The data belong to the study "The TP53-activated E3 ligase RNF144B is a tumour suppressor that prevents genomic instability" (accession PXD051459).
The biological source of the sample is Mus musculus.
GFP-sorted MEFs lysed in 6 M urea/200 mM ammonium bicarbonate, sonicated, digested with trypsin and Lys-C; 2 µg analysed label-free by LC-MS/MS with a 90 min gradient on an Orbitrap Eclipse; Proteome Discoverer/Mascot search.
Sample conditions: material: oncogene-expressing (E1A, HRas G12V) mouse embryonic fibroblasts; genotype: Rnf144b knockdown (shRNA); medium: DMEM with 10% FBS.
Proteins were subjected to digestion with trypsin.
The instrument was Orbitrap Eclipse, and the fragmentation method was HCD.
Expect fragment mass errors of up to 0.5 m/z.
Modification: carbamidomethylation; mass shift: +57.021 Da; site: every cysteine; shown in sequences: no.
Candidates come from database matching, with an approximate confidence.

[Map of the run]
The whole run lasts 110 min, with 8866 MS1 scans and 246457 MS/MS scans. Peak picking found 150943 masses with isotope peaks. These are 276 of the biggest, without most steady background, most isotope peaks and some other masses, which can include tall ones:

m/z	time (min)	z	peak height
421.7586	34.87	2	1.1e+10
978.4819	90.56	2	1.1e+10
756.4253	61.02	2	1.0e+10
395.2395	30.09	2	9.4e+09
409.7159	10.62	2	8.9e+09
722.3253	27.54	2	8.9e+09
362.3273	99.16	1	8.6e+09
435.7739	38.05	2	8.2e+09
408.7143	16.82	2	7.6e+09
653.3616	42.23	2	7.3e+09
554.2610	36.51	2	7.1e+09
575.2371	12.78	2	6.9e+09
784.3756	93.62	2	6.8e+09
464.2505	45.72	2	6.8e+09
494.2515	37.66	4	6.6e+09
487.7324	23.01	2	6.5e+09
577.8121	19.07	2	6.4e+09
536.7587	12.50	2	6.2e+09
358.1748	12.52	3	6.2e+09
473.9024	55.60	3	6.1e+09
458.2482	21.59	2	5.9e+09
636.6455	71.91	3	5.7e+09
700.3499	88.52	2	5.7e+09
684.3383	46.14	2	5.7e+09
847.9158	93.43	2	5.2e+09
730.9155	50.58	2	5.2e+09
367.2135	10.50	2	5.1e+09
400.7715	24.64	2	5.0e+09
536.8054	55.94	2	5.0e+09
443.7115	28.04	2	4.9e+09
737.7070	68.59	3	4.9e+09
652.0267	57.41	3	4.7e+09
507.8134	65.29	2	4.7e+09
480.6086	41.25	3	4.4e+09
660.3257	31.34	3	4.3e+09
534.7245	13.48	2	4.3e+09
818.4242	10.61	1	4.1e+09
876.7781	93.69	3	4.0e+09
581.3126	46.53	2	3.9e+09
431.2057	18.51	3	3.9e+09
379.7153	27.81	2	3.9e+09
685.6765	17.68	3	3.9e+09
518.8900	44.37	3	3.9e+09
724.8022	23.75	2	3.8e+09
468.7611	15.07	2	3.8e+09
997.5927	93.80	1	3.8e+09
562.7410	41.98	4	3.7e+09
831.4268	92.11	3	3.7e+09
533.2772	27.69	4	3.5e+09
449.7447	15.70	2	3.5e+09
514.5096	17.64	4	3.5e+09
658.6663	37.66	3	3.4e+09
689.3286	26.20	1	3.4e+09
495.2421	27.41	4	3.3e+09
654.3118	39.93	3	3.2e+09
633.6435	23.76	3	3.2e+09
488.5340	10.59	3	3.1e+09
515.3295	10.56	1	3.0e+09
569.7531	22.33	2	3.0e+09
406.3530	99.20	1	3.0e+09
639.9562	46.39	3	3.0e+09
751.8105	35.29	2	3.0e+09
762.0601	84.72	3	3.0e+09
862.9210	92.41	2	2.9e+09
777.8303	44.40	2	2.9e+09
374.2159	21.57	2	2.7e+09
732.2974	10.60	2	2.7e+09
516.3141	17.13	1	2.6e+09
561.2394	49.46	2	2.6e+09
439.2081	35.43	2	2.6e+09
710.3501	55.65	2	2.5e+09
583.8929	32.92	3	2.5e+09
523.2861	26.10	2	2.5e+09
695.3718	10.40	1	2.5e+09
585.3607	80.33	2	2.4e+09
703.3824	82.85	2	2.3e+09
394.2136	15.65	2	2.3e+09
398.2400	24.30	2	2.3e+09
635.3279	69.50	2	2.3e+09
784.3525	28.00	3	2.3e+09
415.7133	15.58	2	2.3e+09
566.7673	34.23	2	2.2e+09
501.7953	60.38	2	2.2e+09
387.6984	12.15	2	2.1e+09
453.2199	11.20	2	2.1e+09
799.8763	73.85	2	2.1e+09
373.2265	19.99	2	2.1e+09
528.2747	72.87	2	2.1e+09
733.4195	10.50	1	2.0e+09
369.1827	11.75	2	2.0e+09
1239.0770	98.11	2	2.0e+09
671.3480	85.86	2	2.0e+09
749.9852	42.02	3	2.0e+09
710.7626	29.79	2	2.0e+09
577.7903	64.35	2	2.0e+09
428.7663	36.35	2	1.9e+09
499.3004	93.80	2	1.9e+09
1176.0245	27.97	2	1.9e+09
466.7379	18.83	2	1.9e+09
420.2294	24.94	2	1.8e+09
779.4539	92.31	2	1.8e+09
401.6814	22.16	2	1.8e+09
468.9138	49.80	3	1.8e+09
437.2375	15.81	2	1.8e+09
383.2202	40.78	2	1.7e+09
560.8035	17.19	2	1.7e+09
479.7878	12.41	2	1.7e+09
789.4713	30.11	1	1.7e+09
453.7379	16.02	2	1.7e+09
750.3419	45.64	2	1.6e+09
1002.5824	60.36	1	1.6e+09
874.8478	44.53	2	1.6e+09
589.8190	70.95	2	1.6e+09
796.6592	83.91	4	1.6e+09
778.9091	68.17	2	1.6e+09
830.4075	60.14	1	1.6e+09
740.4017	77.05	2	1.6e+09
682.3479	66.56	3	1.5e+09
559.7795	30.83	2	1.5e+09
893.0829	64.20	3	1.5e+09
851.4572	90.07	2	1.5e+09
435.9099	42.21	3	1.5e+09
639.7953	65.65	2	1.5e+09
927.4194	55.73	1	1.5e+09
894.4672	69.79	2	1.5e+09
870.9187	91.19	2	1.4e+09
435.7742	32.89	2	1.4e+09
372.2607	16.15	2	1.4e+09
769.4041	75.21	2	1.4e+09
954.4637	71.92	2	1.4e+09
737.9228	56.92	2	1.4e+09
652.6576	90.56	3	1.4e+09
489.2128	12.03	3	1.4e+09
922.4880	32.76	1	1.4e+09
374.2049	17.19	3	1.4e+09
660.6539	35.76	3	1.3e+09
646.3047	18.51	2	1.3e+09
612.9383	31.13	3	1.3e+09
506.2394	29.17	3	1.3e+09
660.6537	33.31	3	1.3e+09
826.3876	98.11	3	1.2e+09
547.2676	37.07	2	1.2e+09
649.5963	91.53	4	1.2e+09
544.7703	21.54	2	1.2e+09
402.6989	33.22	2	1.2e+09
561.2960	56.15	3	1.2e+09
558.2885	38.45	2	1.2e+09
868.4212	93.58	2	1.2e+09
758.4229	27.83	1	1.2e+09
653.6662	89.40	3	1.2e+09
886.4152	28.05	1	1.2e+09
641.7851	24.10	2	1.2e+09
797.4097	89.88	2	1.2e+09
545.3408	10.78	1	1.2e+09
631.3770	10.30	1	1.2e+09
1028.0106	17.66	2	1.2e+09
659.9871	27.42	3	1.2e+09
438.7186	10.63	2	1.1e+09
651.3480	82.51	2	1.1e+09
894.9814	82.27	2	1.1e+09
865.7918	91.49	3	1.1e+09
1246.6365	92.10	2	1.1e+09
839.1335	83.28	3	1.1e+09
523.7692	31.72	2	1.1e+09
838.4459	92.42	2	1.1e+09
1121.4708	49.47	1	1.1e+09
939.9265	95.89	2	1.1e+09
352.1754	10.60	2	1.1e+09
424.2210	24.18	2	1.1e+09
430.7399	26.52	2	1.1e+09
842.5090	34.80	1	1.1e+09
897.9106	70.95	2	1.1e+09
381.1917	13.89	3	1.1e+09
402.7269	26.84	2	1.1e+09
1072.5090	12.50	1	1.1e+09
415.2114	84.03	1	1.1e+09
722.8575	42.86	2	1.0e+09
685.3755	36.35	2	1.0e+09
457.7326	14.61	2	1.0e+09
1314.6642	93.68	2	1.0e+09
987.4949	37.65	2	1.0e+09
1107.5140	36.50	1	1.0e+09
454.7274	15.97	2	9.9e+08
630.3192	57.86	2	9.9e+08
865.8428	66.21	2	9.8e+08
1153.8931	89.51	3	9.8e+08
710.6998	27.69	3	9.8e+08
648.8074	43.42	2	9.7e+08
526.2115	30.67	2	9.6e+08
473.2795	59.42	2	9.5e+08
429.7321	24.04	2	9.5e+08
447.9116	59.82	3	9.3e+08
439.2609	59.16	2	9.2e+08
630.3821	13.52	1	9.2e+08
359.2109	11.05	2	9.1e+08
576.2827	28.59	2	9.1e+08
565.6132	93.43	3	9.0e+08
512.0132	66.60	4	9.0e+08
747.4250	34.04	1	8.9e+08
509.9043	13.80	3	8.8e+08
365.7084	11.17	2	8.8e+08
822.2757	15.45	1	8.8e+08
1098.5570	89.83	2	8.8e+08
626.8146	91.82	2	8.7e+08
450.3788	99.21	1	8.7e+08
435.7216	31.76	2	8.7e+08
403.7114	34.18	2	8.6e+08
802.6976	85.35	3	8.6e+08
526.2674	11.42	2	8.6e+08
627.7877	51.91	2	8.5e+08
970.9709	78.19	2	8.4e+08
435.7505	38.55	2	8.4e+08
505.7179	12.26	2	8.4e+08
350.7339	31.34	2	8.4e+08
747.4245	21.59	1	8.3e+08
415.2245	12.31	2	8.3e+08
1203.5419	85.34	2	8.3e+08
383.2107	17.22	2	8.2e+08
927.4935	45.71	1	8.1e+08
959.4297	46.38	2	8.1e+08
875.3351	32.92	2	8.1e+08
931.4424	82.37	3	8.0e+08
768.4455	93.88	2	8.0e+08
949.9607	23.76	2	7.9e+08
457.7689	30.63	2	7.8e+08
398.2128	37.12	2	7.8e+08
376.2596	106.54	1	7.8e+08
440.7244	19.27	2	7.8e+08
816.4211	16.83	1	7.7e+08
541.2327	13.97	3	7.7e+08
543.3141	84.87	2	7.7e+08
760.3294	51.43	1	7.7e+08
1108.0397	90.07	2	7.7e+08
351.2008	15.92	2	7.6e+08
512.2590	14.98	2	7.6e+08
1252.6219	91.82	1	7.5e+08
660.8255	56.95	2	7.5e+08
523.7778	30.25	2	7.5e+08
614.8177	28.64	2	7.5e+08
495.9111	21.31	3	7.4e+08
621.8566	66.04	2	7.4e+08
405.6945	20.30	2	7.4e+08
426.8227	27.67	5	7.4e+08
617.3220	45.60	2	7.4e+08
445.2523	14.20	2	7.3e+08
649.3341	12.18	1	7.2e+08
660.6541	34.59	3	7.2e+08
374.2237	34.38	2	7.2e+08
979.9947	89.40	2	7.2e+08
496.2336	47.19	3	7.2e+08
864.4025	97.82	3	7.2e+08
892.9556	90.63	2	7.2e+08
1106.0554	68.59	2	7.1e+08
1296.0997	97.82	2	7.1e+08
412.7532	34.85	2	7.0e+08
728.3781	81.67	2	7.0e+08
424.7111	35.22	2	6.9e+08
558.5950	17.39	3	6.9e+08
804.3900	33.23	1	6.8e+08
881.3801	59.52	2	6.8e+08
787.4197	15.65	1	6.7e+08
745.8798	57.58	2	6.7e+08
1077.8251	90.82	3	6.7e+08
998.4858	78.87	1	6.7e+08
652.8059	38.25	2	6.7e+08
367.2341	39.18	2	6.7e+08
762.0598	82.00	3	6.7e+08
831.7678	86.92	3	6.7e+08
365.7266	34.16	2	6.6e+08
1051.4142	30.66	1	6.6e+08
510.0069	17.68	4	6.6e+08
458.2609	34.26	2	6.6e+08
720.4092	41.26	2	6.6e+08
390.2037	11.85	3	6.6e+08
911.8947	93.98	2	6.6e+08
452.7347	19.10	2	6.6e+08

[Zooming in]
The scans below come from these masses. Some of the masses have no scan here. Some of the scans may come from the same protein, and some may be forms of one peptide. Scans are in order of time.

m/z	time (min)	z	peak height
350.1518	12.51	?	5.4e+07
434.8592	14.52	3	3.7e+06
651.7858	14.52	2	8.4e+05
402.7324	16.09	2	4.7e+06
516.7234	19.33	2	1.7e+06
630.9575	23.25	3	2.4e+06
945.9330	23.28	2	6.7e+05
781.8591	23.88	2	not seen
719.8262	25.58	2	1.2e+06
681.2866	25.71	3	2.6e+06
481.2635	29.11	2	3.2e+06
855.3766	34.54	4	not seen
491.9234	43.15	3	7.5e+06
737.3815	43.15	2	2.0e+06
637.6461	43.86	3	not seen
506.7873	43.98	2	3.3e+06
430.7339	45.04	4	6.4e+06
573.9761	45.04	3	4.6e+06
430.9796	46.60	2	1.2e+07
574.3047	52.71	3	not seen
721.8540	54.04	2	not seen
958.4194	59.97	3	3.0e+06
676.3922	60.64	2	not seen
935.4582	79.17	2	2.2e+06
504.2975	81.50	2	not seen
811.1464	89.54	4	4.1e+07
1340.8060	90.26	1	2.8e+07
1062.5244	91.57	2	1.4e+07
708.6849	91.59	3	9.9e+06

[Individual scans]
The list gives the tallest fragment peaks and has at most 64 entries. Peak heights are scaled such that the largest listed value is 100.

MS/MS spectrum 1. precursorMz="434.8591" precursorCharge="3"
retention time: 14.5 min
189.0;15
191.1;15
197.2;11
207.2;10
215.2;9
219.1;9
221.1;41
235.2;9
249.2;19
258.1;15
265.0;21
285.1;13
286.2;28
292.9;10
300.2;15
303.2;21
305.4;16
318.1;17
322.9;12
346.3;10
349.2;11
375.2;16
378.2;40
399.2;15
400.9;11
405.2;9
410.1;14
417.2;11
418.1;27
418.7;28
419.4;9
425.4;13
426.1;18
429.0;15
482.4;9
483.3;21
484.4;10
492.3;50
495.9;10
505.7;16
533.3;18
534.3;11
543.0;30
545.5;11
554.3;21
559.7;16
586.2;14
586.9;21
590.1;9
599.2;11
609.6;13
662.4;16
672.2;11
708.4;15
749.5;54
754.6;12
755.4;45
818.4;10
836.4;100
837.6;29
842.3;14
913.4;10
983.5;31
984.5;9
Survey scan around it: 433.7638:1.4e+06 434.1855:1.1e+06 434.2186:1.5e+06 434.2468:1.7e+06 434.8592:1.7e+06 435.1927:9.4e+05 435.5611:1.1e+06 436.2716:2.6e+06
Rank 1: MSTFSSEDDRK, 99%
Protein: DNA polymerase kappa (Polk, Q9QUG2)
What each peak is:
y7+	836.4
y6+	749.5
y8++	492.3
y8+	983.5
y9++	543.0
y7+ isotope	837.6
y7++	418.7
y2+	303.2
b5+	554.3
y4+	533.3
y5+	662.4
y6++	375.2
p-H2O+++	429.0
a2+	191.1
b2+	219.1
y8+ isotope	984.5

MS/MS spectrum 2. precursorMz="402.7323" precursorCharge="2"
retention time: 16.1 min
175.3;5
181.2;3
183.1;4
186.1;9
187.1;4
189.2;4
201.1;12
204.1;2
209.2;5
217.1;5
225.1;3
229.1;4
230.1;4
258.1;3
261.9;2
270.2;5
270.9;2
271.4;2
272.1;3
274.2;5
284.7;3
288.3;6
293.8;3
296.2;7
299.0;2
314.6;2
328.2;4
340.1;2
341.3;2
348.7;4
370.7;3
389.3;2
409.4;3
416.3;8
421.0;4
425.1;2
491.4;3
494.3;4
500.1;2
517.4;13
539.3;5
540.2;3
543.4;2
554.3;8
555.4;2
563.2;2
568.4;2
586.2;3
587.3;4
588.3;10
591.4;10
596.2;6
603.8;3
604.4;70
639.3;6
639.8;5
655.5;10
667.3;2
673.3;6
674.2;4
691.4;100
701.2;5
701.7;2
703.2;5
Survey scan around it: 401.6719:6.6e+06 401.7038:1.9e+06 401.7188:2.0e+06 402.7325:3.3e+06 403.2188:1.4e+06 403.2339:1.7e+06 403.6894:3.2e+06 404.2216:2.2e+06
Rank 1: LSSTQLR, 99%
Protein: Protein timeless homolog (Timeless, Q9R1X4)
What each peak is:
y6+	691.4
y5+	604.4
y4+ or b5+	517.4
b2+	201.1
y3+	416.3
y1+	175.3
b4+	389.3

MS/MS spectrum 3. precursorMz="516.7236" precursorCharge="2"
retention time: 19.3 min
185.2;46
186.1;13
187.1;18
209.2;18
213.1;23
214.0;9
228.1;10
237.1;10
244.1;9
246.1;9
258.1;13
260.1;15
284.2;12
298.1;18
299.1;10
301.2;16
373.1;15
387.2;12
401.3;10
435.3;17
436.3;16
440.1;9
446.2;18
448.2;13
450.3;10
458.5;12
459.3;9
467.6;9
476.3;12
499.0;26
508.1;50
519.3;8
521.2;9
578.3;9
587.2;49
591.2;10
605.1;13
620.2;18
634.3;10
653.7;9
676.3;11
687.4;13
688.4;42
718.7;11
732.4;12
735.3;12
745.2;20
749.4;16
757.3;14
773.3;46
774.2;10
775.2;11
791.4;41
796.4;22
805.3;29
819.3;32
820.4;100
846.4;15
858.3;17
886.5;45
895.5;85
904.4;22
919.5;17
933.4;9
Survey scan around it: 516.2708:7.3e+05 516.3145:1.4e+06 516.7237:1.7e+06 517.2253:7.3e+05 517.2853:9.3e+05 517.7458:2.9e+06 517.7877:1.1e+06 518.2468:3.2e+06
Rank 1: HCCEWLK, 98%
Protein: HAUS augmin-like complex, subunit 6 (Haus6, Q6NV99)
What each peak is:
y6+	895.5
p-H2O++	508.1
b4+	587.2
b5+	773.3
b6+	886.5
y3+	446.2
b2+	298.1
y2+	260.1
y6++	448.2
y5+	735.3
b5+ isotope	774.2
b3-H2O+	440.1

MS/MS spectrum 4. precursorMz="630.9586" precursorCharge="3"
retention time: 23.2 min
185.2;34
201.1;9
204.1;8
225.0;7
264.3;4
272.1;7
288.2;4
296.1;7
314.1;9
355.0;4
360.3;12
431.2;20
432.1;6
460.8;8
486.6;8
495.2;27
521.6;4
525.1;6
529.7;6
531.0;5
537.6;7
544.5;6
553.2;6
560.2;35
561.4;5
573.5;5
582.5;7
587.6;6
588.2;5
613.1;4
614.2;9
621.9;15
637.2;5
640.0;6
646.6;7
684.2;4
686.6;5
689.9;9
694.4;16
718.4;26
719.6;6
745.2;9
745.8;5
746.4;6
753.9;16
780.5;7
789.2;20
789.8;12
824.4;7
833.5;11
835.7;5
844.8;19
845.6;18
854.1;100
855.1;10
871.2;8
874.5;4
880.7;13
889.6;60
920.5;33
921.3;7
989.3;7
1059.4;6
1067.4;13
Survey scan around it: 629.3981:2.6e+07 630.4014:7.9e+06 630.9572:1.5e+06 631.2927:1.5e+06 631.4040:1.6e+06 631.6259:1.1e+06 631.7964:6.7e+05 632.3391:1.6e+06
Rank 1: LAEAQSHSFSDSAEAGQR, 99%
Protein: Zinc finger matrin-type protein 3 (Zmat3, O54836)
What each peak is:
y16++	854.1
y17++	889.6
y5+	560.2
b2+	185.2
y9+	920.5
b5-H2O+	495.2
y7+	718.4
y15++	789.2
y4+	431.2
y14++	753.9
b12-H2O++	621.9
y10+	1067.4
y17-H2O++	880.7
y3+	360.3
y8+	833.5
y13++	689.9
b3+	314.1
y6-NH3+	614.2
b9++	486.6
y9++	460.8
y12++	646.6
b8+	824.4
b3-H2O+	296.1
y9+ isotope	921.3
y4+ isotope	432.1
y7+ isotope	719.6
b10++	529.7

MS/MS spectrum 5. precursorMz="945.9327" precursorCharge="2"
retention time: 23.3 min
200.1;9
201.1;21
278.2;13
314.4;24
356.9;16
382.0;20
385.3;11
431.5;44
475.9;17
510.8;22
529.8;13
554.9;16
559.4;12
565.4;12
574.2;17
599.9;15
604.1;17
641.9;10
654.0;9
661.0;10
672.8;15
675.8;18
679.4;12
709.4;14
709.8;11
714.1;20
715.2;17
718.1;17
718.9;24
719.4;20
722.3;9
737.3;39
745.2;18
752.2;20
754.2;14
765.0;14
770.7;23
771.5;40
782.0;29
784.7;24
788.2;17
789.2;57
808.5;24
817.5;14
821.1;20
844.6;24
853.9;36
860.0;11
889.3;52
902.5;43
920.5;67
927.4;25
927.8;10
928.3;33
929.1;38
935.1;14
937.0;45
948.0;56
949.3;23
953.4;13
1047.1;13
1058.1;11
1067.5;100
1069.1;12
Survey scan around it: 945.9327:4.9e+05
Same neutral mass as scan 4, in a different charge state and at about the same time. The peaks in common include scan 4's y4+, y9+, y10+, y14++, y16++ and y17++.
Rank 1: LAEAQSHSFSDSAEAGQR, 99%
Protein: Zinc finger matrin-type protein 3 (Zmat3, O54836)
What each peak is:
y10+	1067.5
y9+	920.5
y17++	889.3
p-H2O++	937.0
y4+	431.5
b7+	737.3
y16++	853.9
b7-H2O+	719.4
a7+	709.4
y14++	754.2
b9-H2O+	953.4
b4+	385.3

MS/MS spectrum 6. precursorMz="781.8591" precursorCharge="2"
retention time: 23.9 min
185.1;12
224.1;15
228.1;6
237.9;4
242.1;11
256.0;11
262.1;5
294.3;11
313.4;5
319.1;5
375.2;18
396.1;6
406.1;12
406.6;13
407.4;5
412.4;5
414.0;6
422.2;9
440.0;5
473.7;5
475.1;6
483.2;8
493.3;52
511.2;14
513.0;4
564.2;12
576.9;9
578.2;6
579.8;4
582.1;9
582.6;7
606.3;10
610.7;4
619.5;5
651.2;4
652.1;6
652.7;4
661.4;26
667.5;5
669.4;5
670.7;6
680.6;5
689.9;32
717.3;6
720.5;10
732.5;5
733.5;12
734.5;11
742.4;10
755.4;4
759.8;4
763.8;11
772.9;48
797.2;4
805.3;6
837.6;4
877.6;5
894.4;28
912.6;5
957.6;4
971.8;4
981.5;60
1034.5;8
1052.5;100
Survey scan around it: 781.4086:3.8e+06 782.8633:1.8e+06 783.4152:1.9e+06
Rank 1: PSGPTAASCQLSSGDK, 99%
Protein: Nuclear pore complex protein Nup214 (Nup214, Q80U93)
What each peak is:
y10+	1052.5
y9+	981.5
y5+ or b6-H2O+	493.3
p-H2O++	772.9
y14++	689.9
y8+	894.4
y13++	661.4
b3-H2O+	224.1
b6+	511.2
y15++	733.5
b2+	185.1
b7-H2O+	564.2
y4+	406.1
b3+	242.1
y6+	606.3
b5-H2O+	422.2
y10-H2O+	1034.5
y7-NH3+	717.3
y2+	262.1
y3+	319.1
b8+	669.4

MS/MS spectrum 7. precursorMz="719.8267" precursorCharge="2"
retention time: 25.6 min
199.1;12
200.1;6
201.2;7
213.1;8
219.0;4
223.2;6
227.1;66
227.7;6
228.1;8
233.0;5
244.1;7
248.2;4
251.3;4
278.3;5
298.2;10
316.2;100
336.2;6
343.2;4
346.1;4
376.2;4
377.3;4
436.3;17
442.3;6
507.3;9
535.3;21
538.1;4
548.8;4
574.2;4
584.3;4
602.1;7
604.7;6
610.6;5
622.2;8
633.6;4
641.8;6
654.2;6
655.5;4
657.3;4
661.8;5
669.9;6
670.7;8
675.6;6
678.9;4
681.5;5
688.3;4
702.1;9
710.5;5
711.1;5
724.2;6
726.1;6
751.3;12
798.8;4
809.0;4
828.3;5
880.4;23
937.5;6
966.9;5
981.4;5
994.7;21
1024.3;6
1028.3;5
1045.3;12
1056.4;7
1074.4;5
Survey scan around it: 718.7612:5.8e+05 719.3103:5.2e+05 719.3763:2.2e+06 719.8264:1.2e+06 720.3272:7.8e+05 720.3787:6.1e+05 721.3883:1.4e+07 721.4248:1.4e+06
Rank 1: AQVHVSEEGGEPEA, 99%
Protein: Gelsolin (Gsn, P13020)
What each peak is:
y3+	316.2
b8+	880.4
b5+	535.3
b10+	994.7
b4+	436.3
b7+	751.3
y3-H2O+	298.2
a5+	507.3
y2-H2O+	201.2
b9+	937.5
y2+	219.0
y7+	688.3

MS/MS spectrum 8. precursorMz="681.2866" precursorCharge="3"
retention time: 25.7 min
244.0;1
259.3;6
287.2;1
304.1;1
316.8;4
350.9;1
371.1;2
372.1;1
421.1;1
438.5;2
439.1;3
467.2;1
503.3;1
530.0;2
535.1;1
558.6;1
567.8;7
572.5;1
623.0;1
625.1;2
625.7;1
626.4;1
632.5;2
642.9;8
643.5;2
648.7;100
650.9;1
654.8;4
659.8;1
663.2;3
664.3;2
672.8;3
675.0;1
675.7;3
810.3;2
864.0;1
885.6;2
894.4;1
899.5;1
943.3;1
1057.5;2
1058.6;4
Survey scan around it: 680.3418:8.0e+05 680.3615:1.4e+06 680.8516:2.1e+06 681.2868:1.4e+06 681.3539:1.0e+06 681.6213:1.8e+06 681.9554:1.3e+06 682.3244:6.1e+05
Rank 1: RQLLDS[+79.9663]DEEEDDEGRR, 98%
Protein: Protein timeless homolog (Timeless, Q9R1X4)
What each peak is:
p-H3PO4+++	648.7
y9++	567.8
y4++	259.3
y5++	316.8
y5+	632.5

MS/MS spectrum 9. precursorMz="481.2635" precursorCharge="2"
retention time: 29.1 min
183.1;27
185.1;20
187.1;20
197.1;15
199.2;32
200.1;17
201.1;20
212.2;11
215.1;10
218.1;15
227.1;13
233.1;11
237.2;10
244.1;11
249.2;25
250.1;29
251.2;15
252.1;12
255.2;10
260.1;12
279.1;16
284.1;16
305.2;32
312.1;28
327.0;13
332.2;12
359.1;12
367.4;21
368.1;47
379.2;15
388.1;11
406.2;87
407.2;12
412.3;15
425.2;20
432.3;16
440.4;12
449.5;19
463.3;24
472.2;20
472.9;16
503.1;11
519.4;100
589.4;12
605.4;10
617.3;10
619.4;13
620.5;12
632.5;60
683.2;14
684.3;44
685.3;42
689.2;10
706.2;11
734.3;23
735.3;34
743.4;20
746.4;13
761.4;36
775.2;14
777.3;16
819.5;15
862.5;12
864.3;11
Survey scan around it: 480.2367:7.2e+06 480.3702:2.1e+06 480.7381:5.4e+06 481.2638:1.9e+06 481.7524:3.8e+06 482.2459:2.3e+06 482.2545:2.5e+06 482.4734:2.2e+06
Rank 1: EAELLTSAK, 99%
Protein: Mitotic checkpoint serine/threonine-protein kinase BUB1 beta (Bub1b, Q9Z1S0)
What each peak is:
y5+	519.4
y4+	406.2
y6+	632.5
y7+	761.4
y3+	305.2
b3-H2O+	312.1
b2-H2O+	183.1
p-H2O++	472.2
b2+	201.1
y7-H2O+	743.4
y2+	218.1
y4+ isotope	407.2

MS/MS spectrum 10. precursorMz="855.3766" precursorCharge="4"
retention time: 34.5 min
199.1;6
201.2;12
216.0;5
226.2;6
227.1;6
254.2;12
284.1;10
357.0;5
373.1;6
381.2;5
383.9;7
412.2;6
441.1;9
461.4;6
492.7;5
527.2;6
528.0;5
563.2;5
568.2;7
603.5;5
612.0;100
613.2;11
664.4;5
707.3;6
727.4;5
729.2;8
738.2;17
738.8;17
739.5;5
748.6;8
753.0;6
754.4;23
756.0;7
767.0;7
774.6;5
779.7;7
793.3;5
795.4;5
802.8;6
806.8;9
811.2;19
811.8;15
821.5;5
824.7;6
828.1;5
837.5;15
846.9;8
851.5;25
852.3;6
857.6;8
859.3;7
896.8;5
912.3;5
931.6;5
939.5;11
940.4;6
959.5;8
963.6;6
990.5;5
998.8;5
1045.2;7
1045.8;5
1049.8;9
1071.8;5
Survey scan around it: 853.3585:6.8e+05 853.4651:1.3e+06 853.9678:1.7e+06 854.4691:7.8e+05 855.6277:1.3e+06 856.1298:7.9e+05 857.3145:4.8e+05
Rank 1: SLSQQENEEEREEEPEPGVPGEQGPSEEHR, 99%
Protein: Protein timeless homolog (Timeless, Q9R1X4)
What each peak is:
y11++	612.0
y16++	851.5
y6+	754.4
y7+	811.2
y14++	738.2
b2+	201.2
y8+	939.5
y3+	441.1
b18++	1049.8
y8+ isotope	940.4

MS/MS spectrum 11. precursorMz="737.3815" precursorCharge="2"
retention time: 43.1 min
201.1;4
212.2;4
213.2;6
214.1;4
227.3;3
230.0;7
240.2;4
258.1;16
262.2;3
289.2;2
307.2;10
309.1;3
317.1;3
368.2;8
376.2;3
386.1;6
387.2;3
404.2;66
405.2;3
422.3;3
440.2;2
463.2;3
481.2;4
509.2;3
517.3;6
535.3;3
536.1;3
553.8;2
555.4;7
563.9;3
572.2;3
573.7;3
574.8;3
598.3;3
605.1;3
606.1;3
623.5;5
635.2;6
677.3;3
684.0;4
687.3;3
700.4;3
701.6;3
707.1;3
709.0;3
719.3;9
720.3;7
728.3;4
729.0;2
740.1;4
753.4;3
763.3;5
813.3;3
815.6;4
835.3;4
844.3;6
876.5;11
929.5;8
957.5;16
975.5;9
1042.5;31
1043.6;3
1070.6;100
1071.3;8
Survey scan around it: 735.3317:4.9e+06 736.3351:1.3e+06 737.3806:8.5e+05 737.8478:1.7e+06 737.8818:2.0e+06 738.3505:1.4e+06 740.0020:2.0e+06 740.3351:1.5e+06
Rank 1: ALVRDECLLPCK, 99%
Protein: Nuclear protein localization protein 4 homolog (Nploc4, P60670)
What each peak is:
b9+	1070.6
y3+	404.2
a9+	1042.5
b8+	957.5
y2+	307.2
a8+	929.5
b5+	555.4
b7+	844.3
y4+	517.3
y3+ isotope	405.2
b4-H2O+	422.3
b4+	440.2
y2-H2O+	289.2

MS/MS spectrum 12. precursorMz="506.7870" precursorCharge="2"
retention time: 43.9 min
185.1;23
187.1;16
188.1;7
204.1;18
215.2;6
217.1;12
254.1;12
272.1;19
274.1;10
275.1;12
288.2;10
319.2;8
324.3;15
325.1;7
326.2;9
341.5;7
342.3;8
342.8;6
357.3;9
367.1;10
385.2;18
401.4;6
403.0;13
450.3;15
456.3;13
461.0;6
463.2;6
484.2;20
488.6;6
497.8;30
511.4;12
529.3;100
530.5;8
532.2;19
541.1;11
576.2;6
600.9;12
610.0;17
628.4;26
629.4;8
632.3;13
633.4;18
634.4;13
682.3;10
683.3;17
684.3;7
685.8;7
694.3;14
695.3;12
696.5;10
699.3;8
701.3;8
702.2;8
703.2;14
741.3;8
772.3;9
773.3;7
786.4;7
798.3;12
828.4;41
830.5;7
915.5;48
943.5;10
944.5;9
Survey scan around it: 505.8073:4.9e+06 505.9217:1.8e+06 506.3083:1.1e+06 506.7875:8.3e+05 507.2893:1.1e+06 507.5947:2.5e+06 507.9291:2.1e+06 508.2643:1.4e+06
Rank 1: PSSLVPLDGK, 99%
Protein: HAUS augmin-like complex, subunit 6 (Haus6, Q6NV99)
What each peak is:
y5+	529.3
y9+	915.5
y8+	828.4
p-H2O++	497.8
y6+	628.4
b2+	185.1
b5+	484.2
b3+	272.1
y2+	204.1
b4+	385.2
y2-NH3+	187.1
b7+	694.3
a5+	456.3
b3-H2O+	254.1
b4-H2O+	367.1
a4+	357.3
y3+	319.2
y7+	741.3
y6+ isotope	629.4

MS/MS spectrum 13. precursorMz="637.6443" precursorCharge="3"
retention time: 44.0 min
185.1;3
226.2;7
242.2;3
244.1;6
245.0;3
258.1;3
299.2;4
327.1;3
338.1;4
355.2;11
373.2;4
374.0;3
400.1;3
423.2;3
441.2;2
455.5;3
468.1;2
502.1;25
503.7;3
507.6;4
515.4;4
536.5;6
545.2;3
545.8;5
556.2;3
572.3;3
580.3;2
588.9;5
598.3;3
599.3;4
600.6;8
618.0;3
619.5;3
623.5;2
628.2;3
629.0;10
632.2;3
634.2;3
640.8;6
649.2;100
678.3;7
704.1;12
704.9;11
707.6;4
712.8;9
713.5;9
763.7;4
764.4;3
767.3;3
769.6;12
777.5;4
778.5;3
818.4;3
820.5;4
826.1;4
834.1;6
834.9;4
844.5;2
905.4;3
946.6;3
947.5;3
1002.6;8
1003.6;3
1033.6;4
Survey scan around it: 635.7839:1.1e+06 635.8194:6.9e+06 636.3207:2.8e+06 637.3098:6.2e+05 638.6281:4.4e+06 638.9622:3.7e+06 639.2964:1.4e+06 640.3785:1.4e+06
Rank 1: ENELQPGPWSTDRPAGR as its M+1 isotope, 99%
Protein: Mitotic checkpoint serine/threonine-protein kinase BUB1 beta (Bub1b, Q9Z1S0)
What each peak is:
y12++	649.2
y14++	769.6
y13-H2O++	704.1
b3-H2O+	355.2
y13++	712.8
y11++	600.6
b2+	244.1
y15++	834.1
b3+	373.2
y4+	400.1

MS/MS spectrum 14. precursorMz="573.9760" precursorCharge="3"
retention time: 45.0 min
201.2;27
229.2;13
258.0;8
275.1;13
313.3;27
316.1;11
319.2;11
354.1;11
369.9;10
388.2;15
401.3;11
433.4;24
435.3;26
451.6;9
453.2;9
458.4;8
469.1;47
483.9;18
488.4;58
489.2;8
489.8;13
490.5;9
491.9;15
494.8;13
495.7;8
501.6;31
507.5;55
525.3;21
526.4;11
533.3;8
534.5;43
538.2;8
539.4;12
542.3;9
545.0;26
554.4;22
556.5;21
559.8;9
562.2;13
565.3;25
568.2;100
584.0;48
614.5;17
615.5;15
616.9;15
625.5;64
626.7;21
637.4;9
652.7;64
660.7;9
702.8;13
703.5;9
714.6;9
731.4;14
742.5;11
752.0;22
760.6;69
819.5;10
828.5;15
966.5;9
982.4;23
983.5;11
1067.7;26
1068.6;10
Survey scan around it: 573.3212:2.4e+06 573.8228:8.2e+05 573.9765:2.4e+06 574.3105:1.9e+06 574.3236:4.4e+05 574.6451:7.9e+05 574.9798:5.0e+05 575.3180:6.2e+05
Rank 1: SLDTHVTNNLHSIIR, 99%
Protein: Tubulin--tyrosine ligase-like protein 12 (Ttll12, Q3UDE2)
What each peak is:
p-H2O+++	568.2
y13++	760.6
y5+	625.5
y11++	652.7
y4+	488.4
y13+++	507.5
y10++	584.0
y12+++	469.1
y9++	534.5
b2+	201.2
y5++	313.3
y9+	1067.7
b9+	982.4
b5+	554.4
y8++	483.9
b11++	616.9
b9++	491.9
b9+ isotope	983.5
y3+	401.3
y9+ isotope	1068.6
y8+	966.5

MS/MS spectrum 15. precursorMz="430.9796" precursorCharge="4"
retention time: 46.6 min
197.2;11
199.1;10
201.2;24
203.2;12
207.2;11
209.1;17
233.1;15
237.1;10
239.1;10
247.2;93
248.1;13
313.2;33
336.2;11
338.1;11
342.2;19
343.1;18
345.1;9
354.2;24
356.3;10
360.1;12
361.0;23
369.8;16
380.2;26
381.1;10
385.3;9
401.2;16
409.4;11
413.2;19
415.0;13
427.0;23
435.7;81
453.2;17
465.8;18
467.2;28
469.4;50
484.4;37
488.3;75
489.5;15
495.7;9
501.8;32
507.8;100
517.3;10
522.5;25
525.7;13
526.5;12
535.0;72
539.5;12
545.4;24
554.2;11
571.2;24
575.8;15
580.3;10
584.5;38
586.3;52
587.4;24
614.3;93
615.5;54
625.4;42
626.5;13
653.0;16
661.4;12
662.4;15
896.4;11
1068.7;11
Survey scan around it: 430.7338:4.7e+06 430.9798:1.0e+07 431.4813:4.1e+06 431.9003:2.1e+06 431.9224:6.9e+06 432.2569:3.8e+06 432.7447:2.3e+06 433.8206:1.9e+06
Compared with scan 14, this peptide measures about 0.98 Da heavier. The peaks in common include that scan's y3+, y4+, y5+, y5++, y8++, y11++, y12+++ and y13+++.
Rank 1: SLDTHVTN[+0.9840]NLHSIIR, 55%; else SLDTHVTNN[+0.9840]LHSIIR, 40%
Protein: Tubulin--tyrosine ligase-like protein 12 (Ttll12, Q3UDE2)
What each peak is for the first candidate:
y13+++	507.8
y4+	488.3
y9++	535.0
y12+++	469.4
y5+	625.4
y10++	584.5
y8++	484.4
y5++	313.2
b2+	201.2
y3+	401.2
y11++	653.0
y4+ isotope	489.5
y5+ isotope	626.5
b5+	554.2
y9+	1068.7

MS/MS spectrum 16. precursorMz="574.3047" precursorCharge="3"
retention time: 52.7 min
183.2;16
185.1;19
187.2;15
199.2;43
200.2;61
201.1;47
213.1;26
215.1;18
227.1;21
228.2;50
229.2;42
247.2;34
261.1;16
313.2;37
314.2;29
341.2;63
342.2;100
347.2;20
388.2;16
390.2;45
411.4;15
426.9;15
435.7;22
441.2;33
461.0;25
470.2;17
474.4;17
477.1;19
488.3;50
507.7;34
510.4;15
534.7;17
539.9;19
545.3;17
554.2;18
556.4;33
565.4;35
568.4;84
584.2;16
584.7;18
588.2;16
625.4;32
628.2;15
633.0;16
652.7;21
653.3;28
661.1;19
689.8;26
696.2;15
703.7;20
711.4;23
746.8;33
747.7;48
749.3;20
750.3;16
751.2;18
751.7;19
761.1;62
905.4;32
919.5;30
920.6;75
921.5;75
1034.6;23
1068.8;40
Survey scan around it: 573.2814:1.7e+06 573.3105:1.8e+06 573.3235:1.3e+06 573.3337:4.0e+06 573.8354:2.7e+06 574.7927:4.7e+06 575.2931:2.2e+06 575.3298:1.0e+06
Compared with scan 14, this peptide measures about 0.99 Da heavier. Shared peaks include scan 14's b5+, y4+, y5+, y5++, y9++ and y13+++.
Rank 1: SLDTHVTN[+0.9840]NLHSIIR, 70%; else SLDTHVTNN[+0.9840]LHSIIR, 25%
Protein: Tubulin--tyrosine ligase-like protein 12 (Ttll12, Q3UDE2)
What each peak is for the first candidate:
p-H2O+++	568.4
y13++	761.1
y4+	488.3
y10+++	390.2
y9+	1068.8
y5++	313.2
y13+++	507.7
b12+++	441.2
y5+	625.4
b6+ or y11++	653.3
b8++ or y11+++	435.7
y12++	703.7
b12++	661.1
b5+	554.2
y10++	584.7
y9++	534.7
b2-H2O+	183.2

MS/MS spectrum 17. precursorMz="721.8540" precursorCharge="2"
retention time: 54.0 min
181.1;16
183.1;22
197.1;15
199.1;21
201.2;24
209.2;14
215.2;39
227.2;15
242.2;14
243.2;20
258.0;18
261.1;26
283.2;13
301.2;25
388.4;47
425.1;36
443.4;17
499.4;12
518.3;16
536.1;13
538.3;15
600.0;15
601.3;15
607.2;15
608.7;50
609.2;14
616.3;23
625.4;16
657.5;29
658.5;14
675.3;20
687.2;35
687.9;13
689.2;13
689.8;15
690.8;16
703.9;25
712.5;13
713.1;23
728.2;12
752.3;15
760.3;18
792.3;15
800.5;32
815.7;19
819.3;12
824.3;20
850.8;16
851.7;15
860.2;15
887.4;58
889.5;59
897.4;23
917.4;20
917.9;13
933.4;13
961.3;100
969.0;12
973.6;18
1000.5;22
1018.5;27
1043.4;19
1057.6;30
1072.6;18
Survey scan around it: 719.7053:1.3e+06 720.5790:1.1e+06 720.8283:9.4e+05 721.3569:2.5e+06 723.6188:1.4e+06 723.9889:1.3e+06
Rank 1: EPPTEDVSDLVNK, 98%
Protein: HAUS augmin-like complex, subunit 6 (Haus6, Q6NV99)
What each peak is:
y8+	889.5
y11++	608.7
b4+	425.1
y12++ or y6-H2O+	657.5
y9+	1018.5
y2+	261.1
p-H2O++	713.1
y9-H2O+	1000.5
a2+	199.1
y2-H2O+	243.2
y6+	675.3
b2+	227.2
b5-H2O+	536.1

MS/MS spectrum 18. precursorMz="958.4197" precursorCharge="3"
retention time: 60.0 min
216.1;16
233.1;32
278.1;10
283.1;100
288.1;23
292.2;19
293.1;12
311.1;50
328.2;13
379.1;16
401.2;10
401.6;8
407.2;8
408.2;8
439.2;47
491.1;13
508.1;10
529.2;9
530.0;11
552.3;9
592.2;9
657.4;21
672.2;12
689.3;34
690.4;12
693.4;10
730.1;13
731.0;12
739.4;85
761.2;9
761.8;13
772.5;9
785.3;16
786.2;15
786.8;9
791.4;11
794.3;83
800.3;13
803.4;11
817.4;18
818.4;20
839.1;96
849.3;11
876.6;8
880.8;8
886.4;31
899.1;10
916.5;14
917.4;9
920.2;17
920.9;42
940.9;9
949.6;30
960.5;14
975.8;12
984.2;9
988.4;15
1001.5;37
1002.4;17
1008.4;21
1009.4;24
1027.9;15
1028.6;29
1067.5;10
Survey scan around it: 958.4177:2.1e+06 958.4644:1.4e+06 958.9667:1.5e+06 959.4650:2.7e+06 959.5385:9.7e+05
Rank 1: GGYETFYSQYPECCVDVKPTSQEK as its M+1 isotope, 99%
Protein: Dual specificity protein phosphatase (Dusp5, Q1HL35)
What each peak is:
y14++	839.1
y15++	920.9
y6+	689.3
b7+	818.4
y7+	817.4
y17++	1027.9
y8+	916.5
y4+	491.1
b7-H2O+ or y7-NH3+	800.3
y6+ isotope	690.4
b3+	278.1
b5+	508.1
y8+ isotope	917.4
y5+	592.2
b4+	407.2

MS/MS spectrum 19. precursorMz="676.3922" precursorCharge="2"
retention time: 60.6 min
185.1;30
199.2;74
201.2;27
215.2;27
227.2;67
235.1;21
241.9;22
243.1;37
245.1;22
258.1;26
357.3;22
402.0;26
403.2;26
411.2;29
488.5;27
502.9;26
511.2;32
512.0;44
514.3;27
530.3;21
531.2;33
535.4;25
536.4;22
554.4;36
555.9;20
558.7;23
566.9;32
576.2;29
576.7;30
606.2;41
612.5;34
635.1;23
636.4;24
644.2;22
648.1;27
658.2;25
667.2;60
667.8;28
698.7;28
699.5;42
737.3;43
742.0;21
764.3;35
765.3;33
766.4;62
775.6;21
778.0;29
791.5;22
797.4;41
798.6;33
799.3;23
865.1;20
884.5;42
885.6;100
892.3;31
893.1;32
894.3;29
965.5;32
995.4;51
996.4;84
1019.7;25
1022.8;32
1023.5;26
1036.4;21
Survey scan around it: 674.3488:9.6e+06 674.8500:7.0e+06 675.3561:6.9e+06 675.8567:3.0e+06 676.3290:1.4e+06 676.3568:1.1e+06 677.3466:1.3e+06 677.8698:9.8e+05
Rank 1: AEEHSVAILLLR as its M+1 isotope, 75%; else another sequence or form, 25%
Protein: NudC domain-containing protein 1 (Nudcd1, Q6PIP5), if the peptide is right
What each peak is:
p-H2O++	667.2
y8+	884.5
y7+	797.4
b5+	554.4
y9++	511.2
y10++	576.2
b2+	201.2
y4+	514.3
b6-H2O+	635.1

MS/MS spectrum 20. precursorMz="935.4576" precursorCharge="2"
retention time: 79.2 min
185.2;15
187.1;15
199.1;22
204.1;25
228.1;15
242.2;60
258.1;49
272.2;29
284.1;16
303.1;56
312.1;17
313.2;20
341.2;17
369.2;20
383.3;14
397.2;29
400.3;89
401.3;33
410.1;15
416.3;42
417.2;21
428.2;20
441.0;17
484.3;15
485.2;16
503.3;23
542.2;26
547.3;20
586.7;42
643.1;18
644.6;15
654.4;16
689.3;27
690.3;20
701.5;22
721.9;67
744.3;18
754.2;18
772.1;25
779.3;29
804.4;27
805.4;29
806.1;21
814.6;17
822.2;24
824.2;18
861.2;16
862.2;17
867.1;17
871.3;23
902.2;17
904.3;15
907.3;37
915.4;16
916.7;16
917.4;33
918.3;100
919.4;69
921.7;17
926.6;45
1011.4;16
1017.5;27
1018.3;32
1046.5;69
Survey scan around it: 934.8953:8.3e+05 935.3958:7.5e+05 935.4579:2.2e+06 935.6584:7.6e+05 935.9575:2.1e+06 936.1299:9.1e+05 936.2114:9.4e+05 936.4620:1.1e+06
Rank 1: GIAADPEGLLQEEDLDGK, 99%
Protein: Mitotic checkpoint serine/threonine-protein kinase BUB1 beta (Bub1b, Q9Z1S0)
What each peak is:
a5+	400.3
y9+	1046.5
y13++	721.9
b3+	242.2
p-H2O++	926.6
y17++	907.3
y7+	805.4
y2+	204.1
y5+	547.3
b5+	428.2
b4+	313.2
y8-H2O+	915.4
b7+	654.4
b5-H2O+	410.1
y2-NH3+	187.1

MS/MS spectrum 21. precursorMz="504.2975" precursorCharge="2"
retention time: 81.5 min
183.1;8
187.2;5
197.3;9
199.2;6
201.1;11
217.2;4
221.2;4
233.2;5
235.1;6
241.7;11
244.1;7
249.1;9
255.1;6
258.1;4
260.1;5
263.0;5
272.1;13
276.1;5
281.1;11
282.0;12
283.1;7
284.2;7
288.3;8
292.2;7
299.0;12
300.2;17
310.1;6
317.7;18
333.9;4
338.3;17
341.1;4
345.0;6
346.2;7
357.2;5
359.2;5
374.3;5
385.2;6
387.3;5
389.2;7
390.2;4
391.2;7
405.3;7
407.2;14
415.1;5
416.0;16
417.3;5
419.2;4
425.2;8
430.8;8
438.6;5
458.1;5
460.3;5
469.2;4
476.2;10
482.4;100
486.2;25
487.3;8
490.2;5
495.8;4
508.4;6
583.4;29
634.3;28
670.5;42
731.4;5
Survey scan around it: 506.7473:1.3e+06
Rank 1: [-17.0265]-QILSTPLPR, 99%
Protein: Protein timeless homolog (Timeless, Q9R1X4)
What each peak is:
y4+	482.4
y6+	670.5
y5+	583.4
b3+	338.3
b4-H2O+	407.2
y2+	272.1
y4++	241.7
a2+	197.3
b4+	425.2
b5-H2O+	508.4
y3+	385.2

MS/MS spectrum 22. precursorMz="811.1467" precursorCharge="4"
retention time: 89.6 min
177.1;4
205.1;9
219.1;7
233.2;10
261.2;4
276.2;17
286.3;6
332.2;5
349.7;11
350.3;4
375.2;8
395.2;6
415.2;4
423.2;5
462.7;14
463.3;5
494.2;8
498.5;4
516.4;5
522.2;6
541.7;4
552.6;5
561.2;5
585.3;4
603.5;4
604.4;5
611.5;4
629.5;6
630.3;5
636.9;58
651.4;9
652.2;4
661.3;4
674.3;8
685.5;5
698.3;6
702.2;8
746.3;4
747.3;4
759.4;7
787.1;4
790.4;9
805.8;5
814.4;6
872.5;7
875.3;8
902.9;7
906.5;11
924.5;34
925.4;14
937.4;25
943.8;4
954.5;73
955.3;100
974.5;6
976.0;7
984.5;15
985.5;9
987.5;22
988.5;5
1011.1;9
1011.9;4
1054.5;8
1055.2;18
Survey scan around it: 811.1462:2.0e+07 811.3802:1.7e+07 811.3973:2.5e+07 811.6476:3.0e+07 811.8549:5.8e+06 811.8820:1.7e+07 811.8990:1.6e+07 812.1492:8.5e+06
Rank 1: PYGPTSVGLDFSLPGMEHVYGIPEHADSLR, 99%
Protein: Neutral alpha-glucosidase AB (Ganab, Q8BHN3)
What each peak is:
y17++	954.5
y17+++	636.9
y8+	924.5
b10+	987.5
y8++	462.7
y8+ isotope	925.4
y6++	349.7
a2+	233.2
y18++	1011.1
b7+	702.2
b17++	875.3
a7+ or y18+++	674.3
y19++	1054.5
y3+	375.2
b10++	494.2
b8+	759.4
b9+	872.5
y6+	698.3
y5+	561.2
b5+	516.4
b10+ isotope	988.5
b2+	261.2
b4+	415.2
b6+	603.5

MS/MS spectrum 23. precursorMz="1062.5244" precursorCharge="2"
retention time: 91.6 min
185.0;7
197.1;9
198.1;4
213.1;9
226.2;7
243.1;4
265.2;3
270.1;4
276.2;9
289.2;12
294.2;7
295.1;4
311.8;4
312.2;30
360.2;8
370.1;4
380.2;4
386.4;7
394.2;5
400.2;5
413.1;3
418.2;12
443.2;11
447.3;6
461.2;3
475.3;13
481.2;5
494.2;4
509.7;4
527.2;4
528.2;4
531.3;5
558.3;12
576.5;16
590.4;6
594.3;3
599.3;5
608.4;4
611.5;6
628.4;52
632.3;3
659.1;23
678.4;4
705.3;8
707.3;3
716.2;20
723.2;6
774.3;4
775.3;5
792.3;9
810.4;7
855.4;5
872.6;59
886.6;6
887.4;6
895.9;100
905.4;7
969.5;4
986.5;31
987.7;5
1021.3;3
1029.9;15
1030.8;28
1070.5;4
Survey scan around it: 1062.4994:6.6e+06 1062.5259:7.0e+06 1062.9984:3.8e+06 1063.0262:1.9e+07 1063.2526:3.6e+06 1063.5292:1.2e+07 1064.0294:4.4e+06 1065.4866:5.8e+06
Rank 1: DPVYTFSISQNPFPIENR, 99%
Protein: Nuclear protein localization protein 4 homolog (Nploc4, P60670)
What each peak is:
y7+	872.6
y5+	628.4
y8+	986.5
b3+	312.2
b5+	576.5
b4+	475.3
y3+	418.2
y2+	289.2
b5-H2O+	558.3
b2+	213.1
b7-H2O+	792.3
b6-H2O+	705.3
b7+	810.4
b8-H2O+	905.4
b3-H2O+	294.2
a4+	447.3
y4+	531.3
y8+ isotope	987.7
y3-H2O+	400.2
y8-NH3+	969.5

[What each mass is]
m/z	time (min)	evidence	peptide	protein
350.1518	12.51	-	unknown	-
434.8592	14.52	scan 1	MSTFSSEDDRK	Polk
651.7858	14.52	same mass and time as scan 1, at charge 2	MSTFSSEDDRK	Polk
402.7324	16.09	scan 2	LSSTQLR	Timeless
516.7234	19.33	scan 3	HCCEWLK	Haus6
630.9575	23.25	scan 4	LAEAQSHSFSDSAEAGQR	Zmat3
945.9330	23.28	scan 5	LAEAQSHSFSDSAEAGQR	Zmat3
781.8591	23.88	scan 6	PSGPTAASCQLSSGDK	Nup214
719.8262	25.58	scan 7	AQVHVSEEGGEPEA	Gsn
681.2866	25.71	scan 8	RQLLDS[+79.9663]DEEEDDEGRR	Timeless
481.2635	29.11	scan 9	EAELLTSAK	Bub1b
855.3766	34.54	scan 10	SLSQQENEEEREEEPEPGVPGEQGPSEEHR	Timeless
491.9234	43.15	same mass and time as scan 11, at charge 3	ALVRDECLLPCK	Nploc4
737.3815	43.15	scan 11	ALVRDECLLPCK	Nploc4
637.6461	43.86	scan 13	ENELQPGPWSTDRPAGR as its M+1 isotope	Bub1b
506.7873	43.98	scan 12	PSSLVPLDGK	Haus6
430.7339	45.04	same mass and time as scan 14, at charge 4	SLDTHVTNNLHSIIR	Ttll12
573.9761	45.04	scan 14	SLDTHVTNNLHSIIR	Ttll12
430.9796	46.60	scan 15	SLDTHVTN[+0.9840]NLHSIIR (site uncertain)	Ttll12
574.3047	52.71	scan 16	SLDTHVTN[+0.9840]NLHSIIR (site uncertain)	Ttll12
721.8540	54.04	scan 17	EPPTEDVSDLVNK	Haus6
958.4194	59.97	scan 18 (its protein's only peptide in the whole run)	GGYETFYSQYPECCVDVKPTSQEK as its M+1 isotope	Dusp5 (rests on one peptide)
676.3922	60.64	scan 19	AEEHSVAILLLR as its M+1 isotope (uncertain)	Nudcd1, if the peptide is right
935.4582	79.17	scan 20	GIAADPEGLLQEEDLDGK	Bub1b
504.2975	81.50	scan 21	[-17.0265]-QILSTPLPR	Timeless
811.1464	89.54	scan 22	PYGPTSVGLDFSLPGMEHVYGIPEHADSLR	Ganab
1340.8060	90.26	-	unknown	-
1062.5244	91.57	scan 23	DPVYTFSISQNPFPIENR	Nploc4
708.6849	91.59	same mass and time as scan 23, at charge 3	DPVYTFSISQNPFPIENR	Nploc4

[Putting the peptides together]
- Scans 2, 8, 10 and 21: 4 peptides of Protein timeless homolog (Timeless, Q9R1X4). These scans cover residues 644-652, 1083-1089, 1094-1123 and 1160-1175 of its 1197 residues.
- Scans 3, 12 and 17: 3 peptides of HAUS augmin-like complex, subunit 6 (Haus6, Q6NV99). These scans cover residues 92-98, 671-683 and 876-885 of its 933 residues.
- Scans 9, 13 and 20: 3 peptides of Mitotic checkpoint serine/threonine-protein kinase BUB1 beta (Bub1b, Q9Z1S0). These scans cover residues 298-314, 422-430 and 623-640 of its 1052 residues.
- Scans 11 and 23: 2 peptides of Nuclear protein localization protein 4 homolog (Nploc4, P60670). These scans cover residues 393-404 and 459-476 of its 608 residues.